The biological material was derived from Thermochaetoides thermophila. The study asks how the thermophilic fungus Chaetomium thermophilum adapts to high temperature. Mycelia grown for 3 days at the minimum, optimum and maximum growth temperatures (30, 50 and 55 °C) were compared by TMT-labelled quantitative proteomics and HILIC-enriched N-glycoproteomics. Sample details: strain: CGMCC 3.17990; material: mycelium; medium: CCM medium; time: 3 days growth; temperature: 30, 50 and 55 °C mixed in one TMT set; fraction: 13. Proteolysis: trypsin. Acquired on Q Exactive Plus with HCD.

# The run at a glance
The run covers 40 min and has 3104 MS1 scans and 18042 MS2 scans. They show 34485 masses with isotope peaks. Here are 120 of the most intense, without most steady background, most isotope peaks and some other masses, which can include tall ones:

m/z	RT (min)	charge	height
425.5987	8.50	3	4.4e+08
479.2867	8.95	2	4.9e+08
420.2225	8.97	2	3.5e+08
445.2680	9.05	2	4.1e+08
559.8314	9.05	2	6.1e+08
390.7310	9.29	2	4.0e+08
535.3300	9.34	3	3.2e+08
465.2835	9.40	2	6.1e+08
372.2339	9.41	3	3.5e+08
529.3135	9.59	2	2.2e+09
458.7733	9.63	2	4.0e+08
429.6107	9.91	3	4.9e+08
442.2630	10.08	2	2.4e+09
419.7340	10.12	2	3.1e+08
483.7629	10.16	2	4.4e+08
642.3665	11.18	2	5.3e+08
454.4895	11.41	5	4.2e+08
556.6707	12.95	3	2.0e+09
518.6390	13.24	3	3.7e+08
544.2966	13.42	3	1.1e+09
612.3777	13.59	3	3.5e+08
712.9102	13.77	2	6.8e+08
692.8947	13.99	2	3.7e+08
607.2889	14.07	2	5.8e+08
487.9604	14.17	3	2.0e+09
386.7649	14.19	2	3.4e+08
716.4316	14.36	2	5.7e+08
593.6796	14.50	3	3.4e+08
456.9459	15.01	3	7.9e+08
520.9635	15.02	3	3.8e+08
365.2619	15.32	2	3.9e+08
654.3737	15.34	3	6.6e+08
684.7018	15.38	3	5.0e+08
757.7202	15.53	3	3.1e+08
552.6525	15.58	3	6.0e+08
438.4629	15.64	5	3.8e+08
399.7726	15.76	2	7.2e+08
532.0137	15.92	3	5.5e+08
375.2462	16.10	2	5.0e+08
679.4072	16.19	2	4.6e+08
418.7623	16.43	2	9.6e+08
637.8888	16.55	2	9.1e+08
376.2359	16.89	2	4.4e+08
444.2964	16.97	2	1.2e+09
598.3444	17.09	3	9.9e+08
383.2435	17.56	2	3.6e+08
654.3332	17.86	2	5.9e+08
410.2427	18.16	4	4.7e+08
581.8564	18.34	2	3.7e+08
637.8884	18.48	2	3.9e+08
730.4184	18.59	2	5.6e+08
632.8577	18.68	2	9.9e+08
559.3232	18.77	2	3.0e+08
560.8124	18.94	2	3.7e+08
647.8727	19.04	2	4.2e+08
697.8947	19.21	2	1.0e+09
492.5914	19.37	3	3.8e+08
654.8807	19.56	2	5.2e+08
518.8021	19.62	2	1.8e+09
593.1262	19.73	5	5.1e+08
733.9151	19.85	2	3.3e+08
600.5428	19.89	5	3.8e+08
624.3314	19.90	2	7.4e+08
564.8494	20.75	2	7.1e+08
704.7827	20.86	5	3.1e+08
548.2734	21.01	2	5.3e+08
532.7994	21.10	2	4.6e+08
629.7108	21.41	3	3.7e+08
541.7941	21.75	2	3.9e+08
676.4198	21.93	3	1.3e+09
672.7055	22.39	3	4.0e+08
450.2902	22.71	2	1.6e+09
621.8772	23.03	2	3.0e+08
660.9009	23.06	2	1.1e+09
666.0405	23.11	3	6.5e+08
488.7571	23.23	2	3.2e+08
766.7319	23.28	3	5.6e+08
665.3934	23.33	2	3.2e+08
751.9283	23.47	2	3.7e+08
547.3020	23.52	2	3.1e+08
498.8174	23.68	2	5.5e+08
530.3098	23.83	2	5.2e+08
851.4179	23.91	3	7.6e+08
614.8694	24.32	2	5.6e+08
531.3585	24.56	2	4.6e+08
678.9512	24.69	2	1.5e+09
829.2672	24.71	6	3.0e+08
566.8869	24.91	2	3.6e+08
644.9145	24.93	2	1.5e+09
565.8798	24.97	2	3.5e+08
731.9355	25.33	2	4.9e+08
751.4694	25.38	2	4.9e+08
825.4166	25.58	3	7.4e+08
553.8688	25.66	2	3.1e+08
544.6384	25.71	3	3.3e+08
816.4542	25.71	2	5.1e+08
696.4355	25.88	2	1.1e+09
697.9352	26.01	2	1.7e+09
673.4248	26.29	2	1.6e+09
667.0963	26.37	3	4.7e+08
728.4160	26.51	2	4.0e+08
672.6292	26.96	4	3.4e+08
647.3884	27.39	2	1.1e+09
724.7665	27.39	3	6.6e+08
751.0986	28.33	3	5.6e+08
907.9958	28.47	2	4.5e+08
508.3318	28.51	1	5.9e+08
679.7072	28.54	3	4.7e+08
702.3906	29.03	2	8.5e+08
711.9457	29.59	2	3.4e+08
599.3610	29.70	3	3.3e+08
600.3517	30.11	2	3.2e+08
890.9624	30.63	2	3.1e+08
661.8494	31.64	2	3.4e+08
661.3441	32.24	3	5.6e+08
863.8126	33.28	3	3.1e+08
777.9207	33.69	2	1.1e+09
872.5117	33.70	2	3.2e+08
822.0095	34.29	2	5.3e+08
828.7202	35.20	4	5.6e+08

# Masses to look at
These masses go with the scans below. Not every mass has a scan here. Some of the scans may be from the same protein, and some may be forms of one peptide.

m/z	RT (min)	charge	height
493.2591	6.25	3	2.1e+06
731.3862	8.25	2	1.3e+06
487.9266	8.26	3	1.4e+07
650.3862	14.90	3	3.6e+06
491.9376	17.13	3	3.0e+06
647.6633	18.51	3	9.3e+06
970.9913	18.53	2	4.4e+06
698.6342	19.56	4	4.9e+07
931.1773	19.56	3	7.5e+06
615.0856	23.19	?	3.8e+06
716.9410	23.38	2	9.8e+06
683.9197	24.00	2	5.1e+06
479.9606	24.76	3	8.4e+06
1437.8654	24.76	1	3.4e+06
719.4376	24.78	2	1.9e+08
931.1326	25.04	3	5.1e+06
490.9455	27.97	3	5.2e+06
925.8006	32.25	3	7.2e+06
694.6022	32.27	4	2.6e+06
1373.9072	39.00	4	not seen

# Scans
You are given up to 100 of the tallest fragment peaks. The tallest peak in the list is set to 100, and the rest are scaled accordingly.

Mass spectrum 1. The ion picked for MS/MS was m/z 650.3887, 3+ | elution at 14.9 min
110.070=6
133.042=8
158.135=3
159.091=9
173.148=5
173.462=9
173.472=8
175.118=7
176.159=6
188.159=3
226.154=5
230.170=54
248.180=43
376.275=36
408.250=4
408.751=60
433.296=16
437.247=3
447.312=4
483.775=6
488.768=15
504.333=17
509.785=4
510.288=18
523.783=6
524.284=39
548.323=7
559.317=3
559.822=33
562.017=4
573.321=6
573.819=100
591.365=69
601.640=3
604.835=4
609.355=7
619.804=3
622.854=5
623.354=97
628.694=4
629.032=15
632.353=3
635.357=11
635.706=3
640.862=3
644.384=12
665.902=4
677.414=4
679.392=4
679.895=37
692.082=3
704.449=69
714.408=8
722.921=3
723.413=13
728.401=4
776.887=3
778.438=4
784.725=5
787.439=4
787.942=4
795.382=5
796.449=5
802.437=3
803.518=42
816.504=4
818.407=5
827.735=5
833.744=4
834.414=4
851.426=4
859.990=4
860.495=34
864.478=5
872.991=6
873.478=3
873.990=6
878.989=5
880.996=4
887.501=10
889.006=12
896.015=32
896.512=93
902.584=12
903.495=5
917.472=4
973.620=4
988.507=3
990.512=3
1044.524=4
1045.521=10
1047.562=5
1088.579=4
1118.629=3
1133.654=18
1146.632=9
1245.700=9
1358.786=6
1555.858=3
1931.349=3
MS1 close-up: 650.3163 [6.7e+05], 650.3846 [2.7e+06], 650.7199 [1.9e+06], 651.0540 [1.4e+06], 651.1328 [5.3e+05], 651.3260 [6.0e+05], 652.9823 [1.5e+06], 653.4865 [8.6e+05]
Likeliest peptide: (+229.16)-GK(+229.16)D(+57.02)C(+57.02)AVVLSQK(+229.16)
Match confidence: 0.75
Lower-ranked matches: none found
What each peak is:
- b6(2+), 573.82
- b7(2+), 623.35
- y4, 704.45
- y3, 591.37
- b3(2+), 408.75
- intact tag, 230.17
- y5, 803.52
- b5(2+), 524.28
- b8(2+), 679.90
- y1, 376.28
- y8, 1133.65
- y2, 504.33
- b4(2+), 488.77
- b9(2+), 723.41
- y6, 902.58
- prec-H2O(3+), 644.38
- b6, 1146.63
- b7, 1245.70
- b9-H2O(2+), 714.41
- immonium C(cam), 133.04
- b8, 1358.79
- b5, 1047.56
- b10(2+) 13C, 787.94
- b10(2+), 787.44
- b10-H2O(2+), 778.44
- y7, 973.62
- b10-H2O, 1555.86

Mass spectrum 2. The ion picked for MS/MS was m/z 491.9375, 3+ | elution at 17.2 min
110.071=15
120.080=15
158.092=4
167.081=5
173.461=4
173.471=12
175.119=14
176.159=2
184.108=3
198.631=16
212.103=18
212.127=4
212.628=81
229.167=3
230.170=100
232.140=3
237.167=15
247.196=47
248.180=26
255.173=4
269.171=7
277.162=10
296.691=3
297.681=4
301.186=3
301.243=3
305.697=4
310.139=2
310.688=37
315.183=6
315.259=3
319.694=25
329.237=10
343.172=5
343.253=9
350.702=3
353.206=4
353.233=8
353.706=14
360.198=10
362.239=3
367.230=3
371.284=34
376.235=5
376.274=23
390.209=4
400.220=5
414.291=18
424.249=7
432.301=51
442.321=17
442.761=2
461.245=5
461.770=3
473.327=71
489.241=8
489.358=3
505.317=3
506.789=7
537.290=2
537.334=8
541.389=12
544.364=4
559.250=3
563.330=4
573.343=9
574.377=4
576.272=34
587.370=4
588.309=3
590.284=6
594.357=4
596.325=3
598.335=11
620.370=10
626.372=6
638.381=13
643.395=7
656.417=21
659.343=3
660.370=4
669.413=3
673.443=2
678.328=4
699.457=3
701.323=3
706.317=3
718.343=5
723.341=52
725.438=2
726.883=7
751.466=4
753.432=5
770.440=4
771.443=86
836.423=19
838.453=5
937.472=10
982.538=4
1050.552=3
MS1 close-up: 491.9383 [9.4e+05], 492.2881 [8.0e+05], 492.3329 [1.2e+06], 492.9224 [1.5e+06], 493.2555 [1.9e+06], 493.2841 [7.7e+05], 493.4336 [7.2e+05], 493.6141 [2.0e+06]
Likeliest peptide: (+229.16)-H(+57.02)ITIFSEQGR
Match confidence: 0.90
Lower-ranked matches: none found
What each peak is:
- intact tag, 230.17
- b1(2+), 212.63
- y6, 723.34
- b3-H2O(2+), 310.69
- y5, 576.27
- b3(2+), 319.69
- y7, 836.42
- immonium F, 120.08
- immonium H, 110.07
- y1, 175.12
- b3, 638.38
- y8, 937.47
- y3, 360.20
- b3-H2O, 620.37
- y4, 489.24
- b2, 537.33
- b2(2+), 269.17
- b1, 424.25
- b4(2+), 376.24
- y3-NH3, 343.17
- b4, 751.47
- y1-NH3, 158.09
- b4-H2O(2+), 367.23
- y9, 1050.55
- y2, 232.14
- y6-NH3, 706.32
- y5-NH3, 559.25

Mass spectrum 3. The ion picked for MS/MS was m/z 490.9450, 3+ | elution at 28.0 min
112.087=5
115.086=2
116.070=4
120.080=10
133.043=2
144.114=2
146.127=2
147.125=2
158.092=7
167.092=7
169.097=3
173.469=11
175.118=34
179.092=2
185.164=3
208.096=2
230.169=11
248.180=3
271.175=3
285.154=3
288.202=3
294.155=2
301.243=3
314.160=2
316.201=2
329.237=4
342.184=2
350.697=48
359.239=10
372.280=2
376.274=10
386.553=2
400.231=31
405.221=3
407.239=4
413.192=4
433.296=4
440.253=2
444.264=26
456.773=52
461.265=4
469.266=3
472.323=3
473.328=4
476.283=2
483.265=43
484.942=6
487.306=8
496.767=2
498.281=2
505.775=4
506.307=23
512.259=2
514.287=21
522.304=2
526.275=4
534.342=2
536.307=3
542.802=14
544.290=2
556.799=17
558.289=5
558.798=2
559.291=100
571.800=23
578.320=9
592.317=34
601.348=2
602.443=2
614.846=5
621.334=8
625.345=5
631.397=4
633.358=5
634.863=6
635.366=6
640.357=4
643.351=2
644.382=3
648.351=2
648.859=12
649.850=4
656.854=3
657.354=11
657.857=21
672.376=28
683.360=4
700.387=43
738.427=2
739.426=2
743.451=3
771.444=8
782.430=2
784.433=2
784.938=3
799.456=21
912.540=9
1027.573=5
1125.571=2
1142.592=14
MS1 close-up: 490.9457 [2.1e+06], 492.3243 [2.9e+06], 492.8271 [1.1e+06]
Likeliest peptide: (+229.16)-VDDLVH(+57.02)FALR
Match confidence: 0.90
Lower-ranked matches: none found
What each peak is:
- b3, 559.29
- y7(2+), 456.77
- y5(2+), 350.70
- y5, 700.39
- b6(2+), 483.27
- b8(2+), 592.32
- y1, 175.12
- y6(2+), 400.23
- b4, 672.38
- b2, 444.26
- y9(2+), 571.80
- y4, 506.31
- y8(2+), 514.29
- y6, 799.46
- b7(2+), 556.80
- y9, 1142.59
- b9(2+), 648.86
- intact tag, 230.17
- immonium F, 120.08
- y3, 359.24
- y7, 912.54
- b5, 771.44
- y1-NH3, 158.09
- prec-H2O(3+), 484.94
- immonium R-NH3, 112.09
- y8, 1027.57
- internal H(+57.02)FA, 413.19
- b1, 329.24
- y5-NH3, 683.36
- y8-NH3(2+), 505.78
- internal LVH(+57.02), 407.24
- internal H(+57.02)FAL, 526.28
- y2, 288.20
- y2-NH3, 271.18
- a5, 743.45
- a1, 301.24
- a4, 644.38
- y9-NH3, 1125.57
- y6-NH3, 782.43
- internal VH(+57.02), 294.16
- y5-NH3(2+), 342.18
- internal VH(+57.02)FA, 512.26

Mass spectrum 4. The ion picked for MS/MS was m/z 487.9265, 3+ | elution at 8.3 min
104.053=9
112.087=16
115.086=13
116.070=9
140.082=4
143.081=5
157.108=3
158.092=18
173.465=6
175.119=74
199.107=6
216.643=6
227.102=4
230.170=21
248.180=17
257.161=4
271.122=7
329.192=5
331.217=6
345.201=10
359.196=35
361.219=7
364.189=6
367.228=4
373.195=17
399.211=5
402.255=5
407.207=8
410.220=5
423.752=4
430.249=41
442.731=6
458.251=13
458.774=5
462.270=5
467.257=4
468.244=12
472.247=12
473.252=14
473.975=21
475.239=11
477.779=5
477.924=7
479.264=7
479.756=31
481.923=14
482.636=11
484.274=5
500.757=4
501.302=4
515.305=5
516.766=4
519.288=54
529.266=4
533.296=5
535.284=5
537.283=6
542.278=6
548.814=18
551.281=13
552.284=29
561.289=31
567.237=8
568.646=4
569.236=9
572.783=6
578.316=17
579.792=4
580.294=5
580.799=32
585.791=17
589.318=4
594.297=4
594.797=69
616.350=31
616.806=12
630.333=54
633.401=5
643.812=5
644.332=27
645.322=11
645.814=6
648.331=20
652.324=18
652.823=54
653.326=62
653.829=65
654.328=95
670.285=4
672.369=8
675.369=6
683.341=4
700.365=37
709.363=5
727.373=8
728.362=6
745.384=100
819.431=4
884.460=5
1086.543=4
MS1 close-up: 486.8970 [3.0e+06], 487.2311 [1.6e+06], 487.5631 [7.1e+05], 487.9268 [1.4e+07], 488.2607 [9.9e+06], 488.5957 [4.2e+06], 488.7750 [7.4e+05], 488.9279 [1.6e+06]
Likeliest peptide: (+229.16)-EAMRPEGTSVR
Match confidence: 0.99
Lower-ranked matches: none found
What each peak is:
- y7, 745.38
- y1, 175.12
- b9(2+), 594.80
- y5, 519.29
- b2, 430.25
- b4-NH3, 700.37
- b4(2+), 359.20
- b3, 561.29
- y10(2+), 552.28
- b10(2+), 644.33
- intact tag, 230.17
- y6, 648.33
- y1-NH3, 158.09
- b9-H2O(2+), 585.79
- y7(2+), 373.20
- immonium R-NH3, 112.09
- prec-H2O(3+), 481.92
- b8(2+), 551.28
- b6(2+), 472.25
- immonium M, 104.05
- y7-H2O, 727.37
- y3, 361.22
- a1, 331.22
- y8-NH3(2+), 442.73
- internal PE-CO, 199.11
- y7-NH3, 728.36
- y7-H2O(2+), 364.19
- b8-H2O(2+), 542.28
- b5-NH3(2+), 399.21
- y4, 462.27
- y8-NH3, 884.46
- a2, 402.26
- a3, 533.30
- y2-NH3, 257.16
- internal PE, 227.10
- b7(2+), 500.76
- y9(2+), 516.77
- y10-NH3, 1086.54
- y1-H2O, 157.11

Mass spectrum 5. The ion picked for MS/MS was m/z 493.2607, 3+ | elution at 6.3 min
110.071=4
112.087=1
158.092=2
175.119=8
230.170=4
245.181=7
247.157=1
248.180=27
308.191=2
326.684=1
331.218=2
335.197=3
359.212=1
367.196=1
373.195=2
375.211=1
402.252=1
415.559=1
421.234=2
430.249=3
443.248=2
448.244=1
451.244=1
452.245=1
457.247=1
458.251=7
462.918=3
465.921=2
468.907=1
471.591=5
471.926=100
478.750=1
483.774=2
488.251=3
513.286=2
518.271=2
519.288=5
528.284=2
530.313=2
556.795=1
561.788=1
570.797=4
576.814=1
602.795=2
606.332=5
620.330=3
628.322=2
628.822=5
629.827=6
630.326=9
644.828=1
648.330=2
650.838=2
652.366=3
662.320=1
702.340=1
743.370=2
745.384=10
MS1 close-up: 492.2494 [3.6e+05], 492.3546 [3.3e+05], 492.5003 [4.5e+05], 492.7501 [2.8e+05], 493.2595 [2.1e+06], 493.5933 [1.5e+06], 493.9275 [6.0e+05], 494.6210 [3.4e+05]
Compared with scan 4, this peptide measures about 16.00 Da heavier. Recurring here: scan 4's b2, y1, y5, y6, y7 and y7(2+). Shifted by that mass, divided by the ion's charge: that scan's b4(2+) to 367.20, b9(2+) to 602.80.
Likeliest peptide: (+229.16)-EAM(+15.99)RPEGTSVR
Match confidence: 0.99
Lower-ranked matches: none found
What each peak is:
- prec-CH4SO(3+), 471.93
- y7, 745.38
- y1, 175.12
- y5, 519.29
- intact tag, 230.17
- b2, 430.25
- b9(2+), 602.80
- y6, 648.33
- b3-CH4SO, 513.29
- y7(2+), 373.20
- y1-NH3, 158.09
- a1, 331.22
- b1, 359.21
- immonium R-NH3, 112.09
- y8(2+), 451.24
- b4(2+), 367.20
- a2, 402.25

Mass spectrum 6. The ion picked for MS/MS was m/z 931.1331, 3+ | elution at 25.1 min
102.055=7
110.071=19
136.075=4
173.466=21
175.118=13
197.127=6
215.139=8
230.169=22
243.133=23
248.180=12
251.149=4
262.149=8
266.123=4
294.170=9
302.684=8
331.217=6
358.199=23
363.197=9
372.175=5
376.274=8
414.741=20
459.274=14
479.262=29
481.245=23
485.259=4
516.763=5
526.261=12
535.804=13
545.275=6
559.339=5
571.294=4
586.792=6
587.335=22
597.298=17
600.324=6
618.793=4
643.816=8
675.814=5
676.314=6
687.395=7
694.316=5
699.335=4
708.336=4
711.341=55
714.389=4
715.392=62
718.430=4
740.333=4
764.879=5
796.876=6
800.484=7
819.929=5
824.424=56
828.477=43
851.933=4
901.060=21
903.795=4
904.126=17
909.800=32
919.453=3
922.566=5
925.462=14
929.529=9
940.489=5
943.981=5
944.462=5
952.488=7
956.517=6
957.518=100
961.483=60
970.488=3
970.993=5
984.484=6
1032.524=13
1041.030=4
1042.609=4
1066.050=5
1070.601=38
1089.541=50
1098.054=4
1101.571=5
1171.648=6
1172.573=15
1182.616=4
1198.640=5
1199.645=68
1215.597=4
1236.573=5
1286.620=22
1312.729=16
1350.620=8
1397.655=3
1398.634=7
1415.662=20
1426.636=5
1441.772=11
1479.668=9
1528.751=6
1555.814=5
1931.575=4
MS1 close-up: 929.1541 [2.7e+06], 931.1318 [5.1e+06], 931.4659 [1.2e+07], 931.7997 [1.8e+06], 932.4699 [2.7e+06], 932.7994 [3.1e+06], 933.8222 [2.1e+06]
Likeliest peptide: (+229.16)-TQQQLELEIENM(+15.99)GAHLNAYTSR
Match confidence: 0.99
Lower-ranked matches: none found
What each peak is:
- b6, 957.52
- b8, 1199.65
- b4, 715.39
- y8, 961.48
- y7, 824.42
- y6, 711.34
- y10, 1089.54
- b5, 828.48
- b7, 1070.60
- prec-CH4SO(3+), 909.80
- y8(2+), 481.25
- internal LE, 243.13
- b3, 587.34
- intact tag, 230.17
- y12-CH4SO, 1286.62
- y13-CH4SO, 1415.66
- immonium H, 110.07
- y5, 597.30
- b9, 1312.73
- y11-CH4SO, 1172.57
- prec-NH3(3+), 925.46
- b2, 459.27
- y1, 175.12
- y9, 1032.52
- y4, 526.26
- b10, 1441.77
- y3, 363.20
- a6, 929.53
- y13, 1479.67
- y12-CH4SO(2+), 643.82
- y12, 1350.62
- internal LE-CO, 215.14
- y2, 262.15
- immonium E, 102.06
- a5, 800.48
- a4, 687.40
- y10(2+), 545.28
- y11-CH4SO(2+), 586.79
- y14-CH4SO, 1528.75
- y14(2+), 796.88
- b1, 331.22
- y12(2+) 13C, 676.31
- b15(2+), 984.48
- a8, 1171.65
- y12(2+), 675.81
- internal ELE, 372.18
- y8-NH3, 944.46
- y11, 1236.57
- y9(2+), 516.76
- b11, 1555.81
- b6-NH3, 940.49
- y6-NH3, 694.32
- a3, 559.34
- y14-CH4SO(2+), 764.88
- internal GAH, 266.12
- b17(2+), 1098.05
- y13(2+), 740.33
- internal HL, 251.15
- y13-CH4SO(2+), 708.34
- a7, 1042.61
- y11(2+), 618.79
- immonium Y, 136.08
- b8-NH3, 1182.62
- b16(2+), 1041.03
- internal LELE, 485.26

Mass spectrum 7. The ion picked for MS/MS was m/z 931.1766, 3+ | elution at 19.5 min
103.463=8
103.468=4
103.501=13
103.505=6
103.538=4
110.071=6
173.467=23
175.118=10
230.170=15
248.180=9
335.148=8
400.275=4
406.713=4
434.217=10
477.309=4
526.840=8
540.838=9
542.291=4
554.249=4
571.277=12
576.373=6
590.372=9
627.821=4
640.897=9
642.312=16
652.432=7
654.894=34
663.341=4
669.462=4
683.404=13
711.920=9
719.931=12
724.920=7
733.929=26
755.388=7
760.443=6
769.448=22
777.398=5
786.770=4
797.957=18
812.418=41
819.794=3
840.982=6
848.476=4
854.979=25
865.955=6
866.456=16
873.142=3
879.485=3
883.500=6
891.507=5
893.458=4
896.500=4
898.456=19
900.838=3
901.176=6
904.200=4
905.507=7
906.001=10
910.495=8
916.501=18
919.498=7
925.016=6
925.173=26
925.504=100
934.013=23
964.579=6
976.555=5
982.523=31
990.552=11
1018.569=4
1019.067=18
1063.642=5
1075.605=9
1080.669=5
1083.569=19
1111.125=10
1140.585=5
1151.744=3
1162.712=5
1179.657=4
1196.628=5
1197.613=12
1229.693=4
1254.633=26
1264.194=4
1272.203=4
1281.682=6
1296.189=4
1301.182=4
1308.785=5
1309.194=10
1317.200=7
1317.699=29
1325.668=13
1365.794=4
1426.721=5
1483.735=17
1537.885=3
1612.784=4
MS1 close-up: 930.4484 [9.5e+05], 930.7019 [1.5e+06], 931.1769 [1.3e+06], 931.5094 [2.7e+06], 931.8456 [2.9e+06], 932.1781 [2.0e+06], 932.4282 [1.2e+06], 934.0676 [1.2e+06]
Likeliest peptide: (+229.16)-GLLRPGGTVVEGTAGNTGIGLAHVC(+57.02)R
Match confidence: 0.99
Lower-ranked matches: none found
What each peak is:
- y8, 925.50
- y7, 812.42
- b11(2+), 654.89
- y9, 982.52
- prec-H2O(3+), 925.17
- b13(2+), 733.93
- y12, 1254.63
- b16(2+), 854.98
- b18(2+), 934.01
- b14(2+), 769.45
- y10, 1083.57
- b15(2+), 797.96
- b20(2+), 1019.07
- y15, 1483.74
- y5, 642.31
- intact tag, 230.17
- y13, 1325.67
- b12(2+), 683.40
- y4, 571.28
- y11, 1197.61
- b19(2+), 990.55
- y1, 175.12
- b17(2+) 13C, 906.00
- b25(2+), 1309.19
- b22(2+), 1111.13
- y3, 434.22
- b9(2+), 540.84
- b21(2+), 1075.61
- b10(2+), 590.37
- y2, 335.15
- b4-NH3, 652.43
- b17(2+), 905.51
- b13-H2O(2+), 724.92
- b8-NH3, 964.58
- immonium H, 110.07
- b14-H2O(2+), 760.44
- b18-H2O(2+), 925.02
- b9, 1080.67
- b9-NH3, 1063.64
- y24(2+), 1196.63
- y14, 1426.72
- b11, 1308.79
- b10-NH3, 1162.71
- b17-H2O(2+), 896.50
- y16, 1612.78
- y7(2+), 406.71
- b4, 669.46
- b12, 1365.79
- b23(2+), 1179.66
- b2, 400.28
- y12(2+), 627.82
- y4-NH3, 554.25
- y13(2+), 663.34
- y10(2+), 542.29
- b14, 1537.89

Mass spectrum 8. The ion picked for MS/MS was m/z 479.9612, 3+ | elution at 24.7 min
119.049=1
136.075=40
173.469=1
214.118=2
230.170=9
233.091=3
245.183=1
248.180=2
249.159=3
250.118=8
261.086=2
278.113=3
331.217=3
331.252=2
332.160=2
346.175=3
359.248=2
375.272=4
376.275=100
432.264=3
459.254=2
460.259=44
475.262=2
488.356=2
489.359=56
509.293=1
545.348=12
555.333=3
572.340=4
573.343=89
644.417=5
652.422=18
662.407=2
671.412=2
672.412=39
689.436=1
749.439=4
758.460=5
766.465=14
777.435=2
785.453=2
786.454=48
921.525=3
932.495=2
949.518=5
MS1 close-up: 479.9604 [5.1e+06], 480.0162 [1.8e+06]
Likeliest peptide: (+229.16)-TELVNYIK(+229.16)
Match confidence: 0.99
Lower-ranked matches: none found
What each peak is:
- y1, 376.28
- b3, 573.34
- y2, 489.36
- b5, 786.45
- b2, 460.26
- immonium Y, 136.08
- b4, 672.41
- y3, 652.42
- y4, 766.47
- a3, 545.35
- intact tag, 230.17
- internal NY-CO, 250.12
- b6, 949.52
- a4, 644.42
- a5, 758.46
- y4-NH3, 749.44
- a2, 432.26
- b1, 331.22
- a6, 921.53
- internal NY, 278.11
- b3-H2O, 555.33
- internal VN, 214.12
- y1-NH3, 359.25
- b6-NH3, 932.50
- y2(2+), 245.18

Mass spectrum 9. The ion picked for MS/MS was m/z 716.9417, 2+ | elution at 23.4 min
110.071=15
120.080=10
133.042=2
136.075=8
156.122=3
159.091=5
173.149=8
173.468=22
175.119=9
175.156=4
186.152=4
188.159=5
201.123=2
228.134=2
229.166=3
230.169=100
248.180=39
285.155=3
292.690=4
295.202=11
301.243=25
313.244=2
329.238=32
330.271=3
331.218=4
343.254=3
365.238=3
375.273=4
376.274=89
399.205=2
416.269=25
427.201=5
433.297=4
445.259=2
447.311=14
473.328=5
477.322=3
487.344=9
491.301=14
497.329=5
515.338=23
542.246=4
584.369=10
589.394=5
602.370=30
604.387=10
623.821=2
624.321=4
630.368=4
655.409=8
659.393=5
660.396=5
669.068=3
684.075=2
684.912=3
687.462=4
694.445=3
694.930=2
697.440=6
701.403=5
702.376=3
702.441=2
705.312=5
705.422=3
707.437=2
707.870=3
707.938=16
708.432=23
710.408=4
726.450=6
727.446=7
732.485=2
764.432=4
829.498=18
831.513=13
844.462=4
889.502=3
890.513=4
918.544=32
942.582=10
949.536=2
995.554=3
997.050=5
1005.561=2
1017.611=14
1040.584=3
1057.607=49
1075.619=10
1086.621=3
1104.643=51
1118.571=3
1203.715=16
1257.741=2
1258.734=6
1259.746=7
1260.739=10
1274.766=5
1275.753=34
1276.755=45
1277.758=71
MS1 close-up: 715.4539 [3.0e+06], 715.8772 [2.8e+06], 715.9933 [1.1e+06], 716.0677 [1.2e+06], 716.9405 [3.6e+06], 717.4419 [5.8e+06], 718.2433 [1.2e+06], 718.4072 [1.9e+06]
Likeliest peptide: (+229.16)-VSVSINLDK(+229.16)
Match confidence: 0.99
Lower-ranked matches: none found
What each peak is:
- intact tag, 230.17
- y1, 376.27
- y8, 1104.64
- b8, 1057.61
- b1, 329.24
- y6, 918.54
- b4, 602.37
- b2, 416.27
- a1, 301.24
- b3, 515.34
- prec-NH3(2+), 708.43
- b6, 829.50
- prec-H2O(2+), 707.94
- y2, 491.30
- y7, 1017.61
- y5, 831.51
- y3, 604.39
- b7, 942.58
- a3, 487.34
- b5-H2O, 697.44
- y4-NH3, 701.40
- b3-H2O, 497.33
- b8-NH3, 1040.58
- internal IN, 228.13
- internal SI, 201.12

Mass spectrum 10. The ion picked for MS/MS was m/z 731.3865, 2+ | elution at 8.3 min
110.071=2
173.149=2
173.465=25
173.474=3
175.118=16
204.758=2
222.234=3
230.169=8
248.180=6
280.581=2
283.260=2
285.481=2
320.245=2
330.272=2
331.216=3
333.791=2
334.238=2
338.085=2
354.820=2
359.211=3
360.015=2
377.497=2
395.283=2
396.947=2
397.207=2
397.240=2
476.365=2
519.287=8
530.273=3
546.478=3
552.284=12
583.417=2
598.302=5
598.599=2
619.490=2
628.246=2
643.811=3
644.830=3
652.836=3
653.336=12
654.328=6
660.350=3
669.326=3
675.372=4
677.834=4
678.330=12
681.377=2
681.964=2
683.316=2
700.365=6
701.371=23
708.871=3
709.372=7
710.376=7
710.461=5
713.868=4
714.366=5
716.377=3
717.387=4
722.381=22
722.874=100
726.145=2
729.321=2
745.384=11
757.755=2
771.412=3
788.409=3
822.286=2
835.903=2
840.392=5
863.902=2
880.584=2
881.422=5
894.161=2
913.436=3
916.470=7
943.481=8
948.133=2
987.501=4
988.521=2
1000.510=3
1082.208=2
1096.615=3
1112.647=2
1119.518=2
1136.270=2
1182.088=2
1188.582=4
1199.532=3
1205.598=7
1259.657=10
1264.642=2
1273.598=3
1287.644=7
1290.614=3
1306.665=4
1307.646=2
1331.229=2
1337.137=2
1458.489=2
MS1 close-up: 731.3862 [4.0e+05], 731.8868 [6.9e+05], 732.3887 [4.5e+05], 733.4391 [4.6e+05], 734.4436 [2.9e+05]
The same neutral mass as scan 4, in a different charge state and at about the same time. Recurring here: scan 4's y1, y5, y7 and y10(2+).
Likeliest peptide: (+229.16)-EAMRPEGTSVR
Match confidence: 0.95
Lower-ranked matches: none found
What each peak is:
- prec-NH3(2+), 722.87
- prec-H2O(2+), 722.38
- y1, 175.12
- y10(2+), 552.28
- y7, 745.38
- a10, 1259.66
- intact tag, 230.17
- b6, 943.48
- y5, 519.29
- b10, 1287.64
- b4-NH3, 700.37
- b4, 717.39
- b9, 1188.58
- b1, 359.21
- b7, 1000.51
- a1, 331.22

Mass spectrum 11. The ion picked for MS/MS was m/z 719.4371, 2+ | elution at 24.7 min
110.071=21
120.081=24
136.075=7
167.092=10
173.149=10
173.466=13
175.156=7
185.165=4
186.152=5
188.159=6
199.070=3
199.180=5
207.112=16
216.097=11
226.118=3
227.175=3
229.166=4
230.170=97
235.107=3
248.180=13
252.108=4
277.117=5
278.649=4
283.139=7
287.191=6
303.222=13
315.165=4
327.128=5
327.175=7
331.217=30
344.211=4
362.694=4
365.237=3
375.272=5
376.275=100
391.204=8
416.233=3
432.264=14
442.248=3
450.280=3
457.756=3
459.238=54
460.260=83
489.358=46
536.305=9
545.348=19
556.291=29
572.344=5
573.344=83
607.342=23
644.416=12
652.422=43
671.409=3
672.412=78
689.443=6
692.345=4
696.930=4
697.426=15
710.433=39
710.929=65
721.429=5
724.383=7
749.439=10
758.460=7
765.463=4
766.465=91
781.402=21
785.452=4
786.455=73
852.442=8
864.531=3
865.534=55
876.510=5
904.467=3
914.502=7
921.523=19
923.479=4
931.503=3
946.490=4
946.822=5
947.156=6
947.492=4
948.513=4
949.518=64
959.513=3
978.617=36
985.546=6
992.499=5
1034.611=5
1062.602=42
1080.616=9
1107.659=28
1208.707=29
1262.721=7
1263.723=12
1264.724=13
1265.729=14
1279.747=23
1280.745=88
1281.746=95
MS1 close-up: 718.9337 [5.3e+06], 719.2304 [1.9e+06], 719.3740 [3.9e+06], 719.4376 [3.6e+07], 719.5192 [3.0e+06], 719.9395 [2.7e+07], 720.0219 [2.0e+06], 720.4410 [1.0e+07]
The same neutral mass as scan 8, at another charge and at about the same time. The peaks in common include scan 8's b3, b4, b5, b6, y1, y2, y3 and y4.
Likeliest peptide: (+229.16)-TELVNYIK(+229.16)
Match confidence: 0.99
Lower-ranked matches: none found
What each peak is:
- y1, 376.28
- intact tag, 230.17
- y4, 766.47
- b2, 460.26
- b3, 573.34
- b4, 672.41
- b5, 786.46
- prec-NH3(2+), 710.93
- b6, 949.52
- y5, 865.53
- y2, 489.36
- y3, 652.42
- b7, 1062.60
- prec-H2O(2+), 710.43
- y6, 978.62
- b1, 331.22
- y7, 1107.66
- a3, 545.35
- a6, 921.52
- a2, 432.26
- a1, 303.22
- a4, 644.42
- y4-NH3, 749.44
- immonium Y, 136.08
- a5, 758.46
- a7, 1034.61
- b6-H2O, 931.50
- b2-H2O, 442.25

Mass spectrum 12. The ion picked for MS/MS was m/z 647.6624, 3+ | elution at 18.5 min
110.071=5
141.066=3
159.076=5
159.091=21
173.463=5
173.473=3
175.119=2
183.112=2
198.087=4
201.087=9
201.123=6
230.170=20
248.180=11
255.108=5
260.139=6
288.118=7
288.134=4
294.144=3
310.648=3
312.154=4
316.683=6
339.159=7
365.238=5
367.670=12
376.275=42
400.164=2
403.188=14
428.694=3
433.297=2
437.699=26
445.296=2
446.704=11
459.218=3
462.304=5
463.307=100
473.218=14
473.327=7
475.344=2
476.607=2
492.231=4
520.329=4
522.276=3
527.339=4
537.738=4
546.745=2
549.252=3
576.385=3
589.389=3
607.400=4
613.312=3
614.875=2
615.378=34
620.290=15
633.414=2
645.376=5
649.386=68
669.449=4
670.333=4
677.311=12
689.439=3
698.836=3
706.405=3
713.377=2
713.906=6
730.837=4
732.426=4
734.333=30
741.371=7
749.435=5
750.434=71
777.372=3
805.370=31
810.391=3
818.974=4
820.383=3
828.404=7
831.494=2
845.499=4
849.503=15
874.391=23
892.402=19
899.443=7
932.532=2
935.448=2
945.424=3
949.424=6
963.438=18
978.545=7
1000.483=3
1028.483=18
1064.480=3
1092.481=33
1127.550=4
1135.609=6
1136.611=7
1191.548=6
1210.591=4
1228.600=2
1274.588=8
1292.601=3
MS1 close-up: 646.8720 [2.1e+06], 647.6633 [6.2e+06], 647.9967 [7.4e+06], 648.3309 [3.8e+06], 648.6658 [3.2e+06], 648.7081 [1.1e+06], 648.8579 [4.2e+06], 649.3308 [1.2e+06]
Likeliest peptide: (+229.16)-M(+15.99)DGAGGASAEVTWSK(+229.16)
Match confidence: 0.99
Lower-ranked matches: none found
What each peak is:
- y2, 463.31
- y4, 750.43
- y3, 649.39
- y1, 376.28
- b10, 1092.48
- b7, 805.37
- b6, 734.33
- b8-H2O, 874.39
- immonium W, 159.09
- intact tag, 230.17
- b8, 892.40
- b9, 963.44
- b10-CH4SO, 1028.48
- y5, 849.50
- b4, 620.29
- b5, 677.31
- internal AE, 201.09
- b12-H2O, 1274.59
- b7-CH4SO, 741.37
- b8-CH4SO, 828.40
- internal SAE, 288.12
- b9-CH4SO, 899.44
- y8, 1136.61
- y6, 978.55
- internal VT, 201.12
- y3-NH3(2+), 316.68
- b11, 1191.55
- internal TW-CO, 260.14
- internal AS, 159.08
- b6-CH4SO, 670.33
- internal TW, 288.13
- b2, 492.23
- y4-H2O, 732.43
- b11-CH4SO, 1127.55
- b12, 1292.60
- internal AS-H2O, 141.07
- a10, 1064.48
- b3, 549.25
- a7, 777.37
- b9-H2O, 945.42
- b5-CH4SO, 613.31
- y5-H2O, 831.49
- b12-CH4SO, 1228.60
- internal VT-H2O, 183.11
- y2-H2O, 445.30
- a9, 935.45

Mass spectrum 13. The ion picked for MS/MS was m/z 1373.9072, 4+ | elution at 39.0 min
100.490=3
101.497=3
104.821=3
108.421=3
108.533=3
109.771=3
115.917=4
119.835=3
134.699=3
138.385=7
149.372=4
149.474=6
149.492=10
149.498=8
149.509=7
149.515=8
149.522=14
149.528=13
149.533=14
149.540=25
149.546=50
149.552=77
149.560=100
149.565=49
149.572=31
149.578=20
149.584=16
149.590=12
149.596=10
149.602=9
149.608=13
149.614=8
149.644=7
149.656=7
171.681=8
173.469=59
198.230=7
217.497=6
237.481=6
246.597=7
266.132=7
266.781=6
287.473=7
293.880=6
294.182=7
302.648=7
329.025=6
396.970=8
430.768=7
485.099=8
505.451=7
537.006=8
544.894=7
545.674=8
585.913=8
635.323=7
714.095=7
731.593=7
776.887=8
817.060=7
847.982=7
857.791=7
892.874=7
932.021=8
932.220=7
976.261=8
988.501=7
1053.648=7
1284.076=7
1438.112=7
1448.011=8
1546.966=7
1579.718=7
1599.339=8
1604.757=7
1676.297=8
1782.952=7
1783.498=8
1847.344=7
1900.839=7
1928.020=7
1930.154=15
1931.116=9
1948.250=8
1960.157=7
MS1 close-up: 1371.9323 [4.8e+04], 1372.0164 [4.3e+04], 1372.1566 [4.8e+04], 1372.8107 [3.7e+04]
Likeliest peptide: none found

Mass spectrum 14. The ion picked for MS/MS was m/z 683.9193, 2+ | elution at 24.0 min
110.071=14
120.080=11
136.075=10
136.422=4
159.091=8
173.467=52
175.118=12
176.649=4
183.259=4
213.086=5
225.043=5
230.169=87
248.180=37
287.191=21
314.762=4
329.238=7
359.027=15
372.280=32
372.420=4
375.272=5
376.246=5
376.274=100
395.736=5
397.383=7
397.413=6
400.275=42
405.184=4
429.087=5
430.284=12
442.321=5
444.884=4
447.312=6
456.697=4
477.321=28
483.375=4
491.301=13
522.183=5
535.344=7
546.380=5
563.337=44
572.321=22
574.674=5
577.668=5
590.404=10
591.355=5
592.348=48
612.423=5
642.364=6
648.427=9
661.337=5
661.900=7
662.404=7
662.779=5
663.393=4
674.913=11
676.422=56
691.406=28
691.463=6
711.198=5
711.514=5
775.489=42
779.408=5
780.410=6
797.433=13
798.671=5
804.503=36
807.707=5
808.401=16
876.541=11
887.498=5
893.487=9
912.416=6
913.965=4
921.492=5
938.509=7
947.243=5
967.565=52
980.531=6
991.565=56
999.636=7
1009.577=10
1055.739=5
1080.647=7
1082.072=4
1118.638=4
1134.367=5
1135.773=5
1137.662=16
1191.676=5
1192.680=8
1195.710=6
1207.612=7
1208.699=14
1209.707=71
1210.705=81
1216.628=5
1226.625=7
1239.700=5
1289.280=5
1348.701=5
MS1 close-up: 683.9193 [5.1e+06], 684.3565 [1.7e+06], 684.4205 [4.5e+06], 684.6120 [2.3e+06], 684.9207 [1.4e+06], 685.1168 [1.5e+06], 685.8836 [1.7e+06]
Likeliest peptide: (+229.16)-GIYLVTDK(+229.16)
Match confidence: 0.99
Lower-ranked matches: none found
What each peak is:
- y1, 376.27
- intact tag, 230.17
- b4, 676.42
- b7, 991.57
- y6, 967.57
- y3, 592.35
- b3, 563.34
- b5, 775.49
- b2, 400.28
- y5, 804.50
- a2, 372.28
- b1, 287.19
- y2, 491.30
- b6, 876.54
- prec-H2O(2+), 674.91
- immonium Y, 136.08
- a4, 648.43
- y7, 1080.65
- a3, 535.34

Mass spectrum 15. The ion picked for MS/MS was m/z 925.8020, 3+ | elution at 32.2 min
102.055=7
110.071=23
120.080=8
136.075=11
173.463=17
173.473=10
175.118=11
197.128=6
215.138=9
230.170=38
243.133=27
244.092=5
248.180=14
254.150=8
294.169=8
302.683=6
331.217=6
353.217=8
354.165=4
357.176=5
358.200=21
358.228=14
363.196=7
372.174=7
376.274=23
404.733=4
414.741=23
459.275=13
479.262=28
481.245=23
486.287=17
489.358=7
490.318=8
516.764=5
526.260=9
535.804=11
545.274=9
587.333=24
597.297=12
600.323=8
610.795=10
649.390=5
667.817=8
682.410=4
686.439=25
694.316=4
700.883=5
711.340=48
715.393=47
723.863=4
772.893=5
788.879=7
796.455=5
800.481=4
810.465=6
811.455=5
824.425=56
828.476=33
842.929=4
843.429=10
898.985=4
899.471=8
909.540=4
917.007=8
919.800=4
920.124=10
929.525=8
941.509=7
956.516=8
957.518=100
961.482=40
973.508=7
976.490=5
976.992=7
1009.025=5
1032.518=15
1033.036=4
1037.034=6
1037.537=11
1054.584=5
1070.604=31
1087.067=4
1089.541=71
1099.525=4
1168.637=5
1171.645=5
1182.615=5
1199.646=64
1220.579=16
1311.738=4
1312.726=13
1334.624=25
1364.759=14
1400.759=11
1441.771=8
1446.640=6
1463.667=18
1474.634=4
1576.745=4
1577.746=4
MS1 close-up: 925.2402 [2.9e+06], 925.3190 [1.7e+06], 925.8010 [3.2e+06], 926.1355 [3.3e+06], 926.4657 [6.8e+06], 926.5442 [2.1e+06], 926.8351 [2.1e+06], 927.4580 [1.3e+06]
Relative to scan 6, the neutral mass is about 15.99 Da lighter. Recurring here: that scan's y6, y7, y8, y8(2+), y9, y9(2+), y10 and y10(2+). Moved by the same mass, divided by the ion's charge: scan 6's b15(2+) to 976.49, b16(2+) to 1033.04, y11 to 1220.58, y11(2+) to 610.80, y12 to 1334.62.
Likeliest peptide: (+229.16)-TQQQLELEIENMGAHLNAYTSR
Match confidence: 0.99
Lower-ranked matches: none found
What each peak is:
- b6, 957.52
- y10, 1089.54
- b8, 1199.65
- y7, 824.43
- y6, 711.34
- b4, 715.39
- y8, 961.48
- intact tag, 230.17
- b5, 828.48
- b7, 1070.60
- internal LE, 243.13
- y12, 1334.62
- b3, 587.33
- immonium H, 110.07
- y8(2+), 481.25
- y13, 1463.67
- y11, 1220.58
- y9, 1032.52
- b9, 1312.73
- b2, 459.28
- y5, 597.30
- immonium Y, 136.08
- y1, 175.12
- y11(2+), 610.80
- prec-NH3(3+), 920.12
- y10(2+), 545.27
- internal LE-CO, 215.14
- y4, 526.26
- a6, 929.53
- b10, 1441.77
- y12(2+), 667.82
- b15(2+) 13C, 976.99
- immonium E, 102.06
- y3, 363.20
- internal ELE, 372.17
- y14(2+), 788.88
- b5-H2O, 810.47
- b1, 331.22
- y13-NH3, 1446.64
- b5-NH3, 811.46
- b15(2+), 976.49
- b8-NH3, 1182.62
- a8, 1171.65
- internal IEN, 357.18
- y9(2+), 516.76
- internal EN, 244.09
- y14 13C, 1577.75
- prec-H2O(3+), 919.80
- internal ELE-H2O, 354.17
- b16(2+), 1033.04
- a5, 800.48
- y6-NH3, 694.32
- y14, 1576.75

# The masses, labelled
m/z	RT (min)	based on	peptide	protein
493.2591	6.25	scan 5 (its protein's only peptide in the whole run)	(+229.16)-EAM(+15.99)RPEGTSVR	HT_0057260 (rests on one peptide)
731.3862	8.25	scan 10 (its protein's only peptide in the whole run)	(+229.16)-EAMRPEGTSVR	HT_0057260 (rests on one peptide)
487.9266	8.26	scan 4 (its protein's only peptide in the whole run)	(+229.16)-EAMRPEGTSVR	HT_0057260 (rests on one peptide)
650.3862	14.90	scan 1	(+229.16)-GK(+229.16)D(+57.02)C(+57.02)AVVLSQK(+229.16) (uncertain)	Proteasome alpha-type subunits domain-containing protein (G0SEJ0), if the peptide is right
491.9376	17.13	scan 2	(+229.16)-H(+57.02)ITIFSEQGR	Proteasome alpha-type subunits domain-containing protein (G0SEJ0)
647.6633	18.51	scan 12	(+229.16)-M(+15.99)DGAGGASAEVTWSK(+229.16)	DUF8035 domain-containing protein (G0S1R6)
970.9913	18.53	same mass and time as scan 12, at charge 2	(+229.16)-M(+15.99)DGAGGASAEVTWSK(+229.16)	DUF8035 domain-containing protein (G0S1R6)
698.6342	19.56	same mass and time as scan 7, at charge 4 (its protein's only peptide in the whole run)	(+229.16)-GLLRPGGTVVEGTAGNTGIGLAHVC(+57.02)R	Cysteine synthase 1 (G0SHG2) (rests on one peptide)
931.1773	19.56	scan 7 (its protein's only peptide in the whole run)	(+229.16)-GLLRPGGTVVEGTAGNTGIGLAHVC(+57.02)R	Cysteine synthase 1 (G0SHG2) (rests on one peptide)
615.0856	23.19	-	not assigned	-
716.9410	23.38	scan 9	(+229.16)-VSVSINLDK(+229.16)	DUF8035 domain-containing protein (G0S1R6)
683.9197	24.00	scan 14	(+229.16)-GIYLVTDK(+229.16)	mitochondrial processing peptidase (G0SBW8)
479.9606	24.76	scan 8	(+229.16)-TELVNYIK(+229.16)	mitochondrial processing peptidase (G0SBW8)
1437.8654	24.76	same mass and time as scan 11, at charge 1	(+229.16)-TELVNYIK(+229.16)	mitochondrial processing peptidase (G0SBW8)
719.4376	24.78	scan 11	(+229.16)-TELVNYIK(+229.16)	mitochondrial processing peptidase (G0SBW8)
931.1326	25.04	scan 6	(+229.16)-TQQQLELEIENM(+15.99)GAHLNAYTSR	mitochondrial processing peptidase (G0SBW8)
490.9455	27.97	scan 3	(+229.16)-VDDLVH(+57.02)FALR	mitochondrial processing peptidase (G0SBW8)
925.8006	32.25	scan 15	(+229.16)-TQQQLELEIENMGAHLNAYTSR	mitochondrial processing peptidase (G0SBW8)
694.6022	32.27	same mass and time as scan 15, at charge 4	(+229.16)-TQQQLELEIENMGAHLNAYTSR	mitochondrial processing peptidase (G0SBW8)
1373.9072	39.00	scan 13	not assigned	-

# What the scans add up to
- Scans 3, 6, 8, 11, 14 and 15: 4 peptides of mitochondrial processing peptidase (CTHT_0055060, G0SBW8, Chaetomium thermophilum). These scans cover residues 136-157, 245-252, 388-395 and 399-408 of its 513 residues.
- Scans 9 and 12: 2 peptides of DUF8035 domain-containing protein (CTHT_0014550, G0S1R6, Chaetomium thermophilum). These scans cover residues 323-337 and 386-394 of its 562 residues.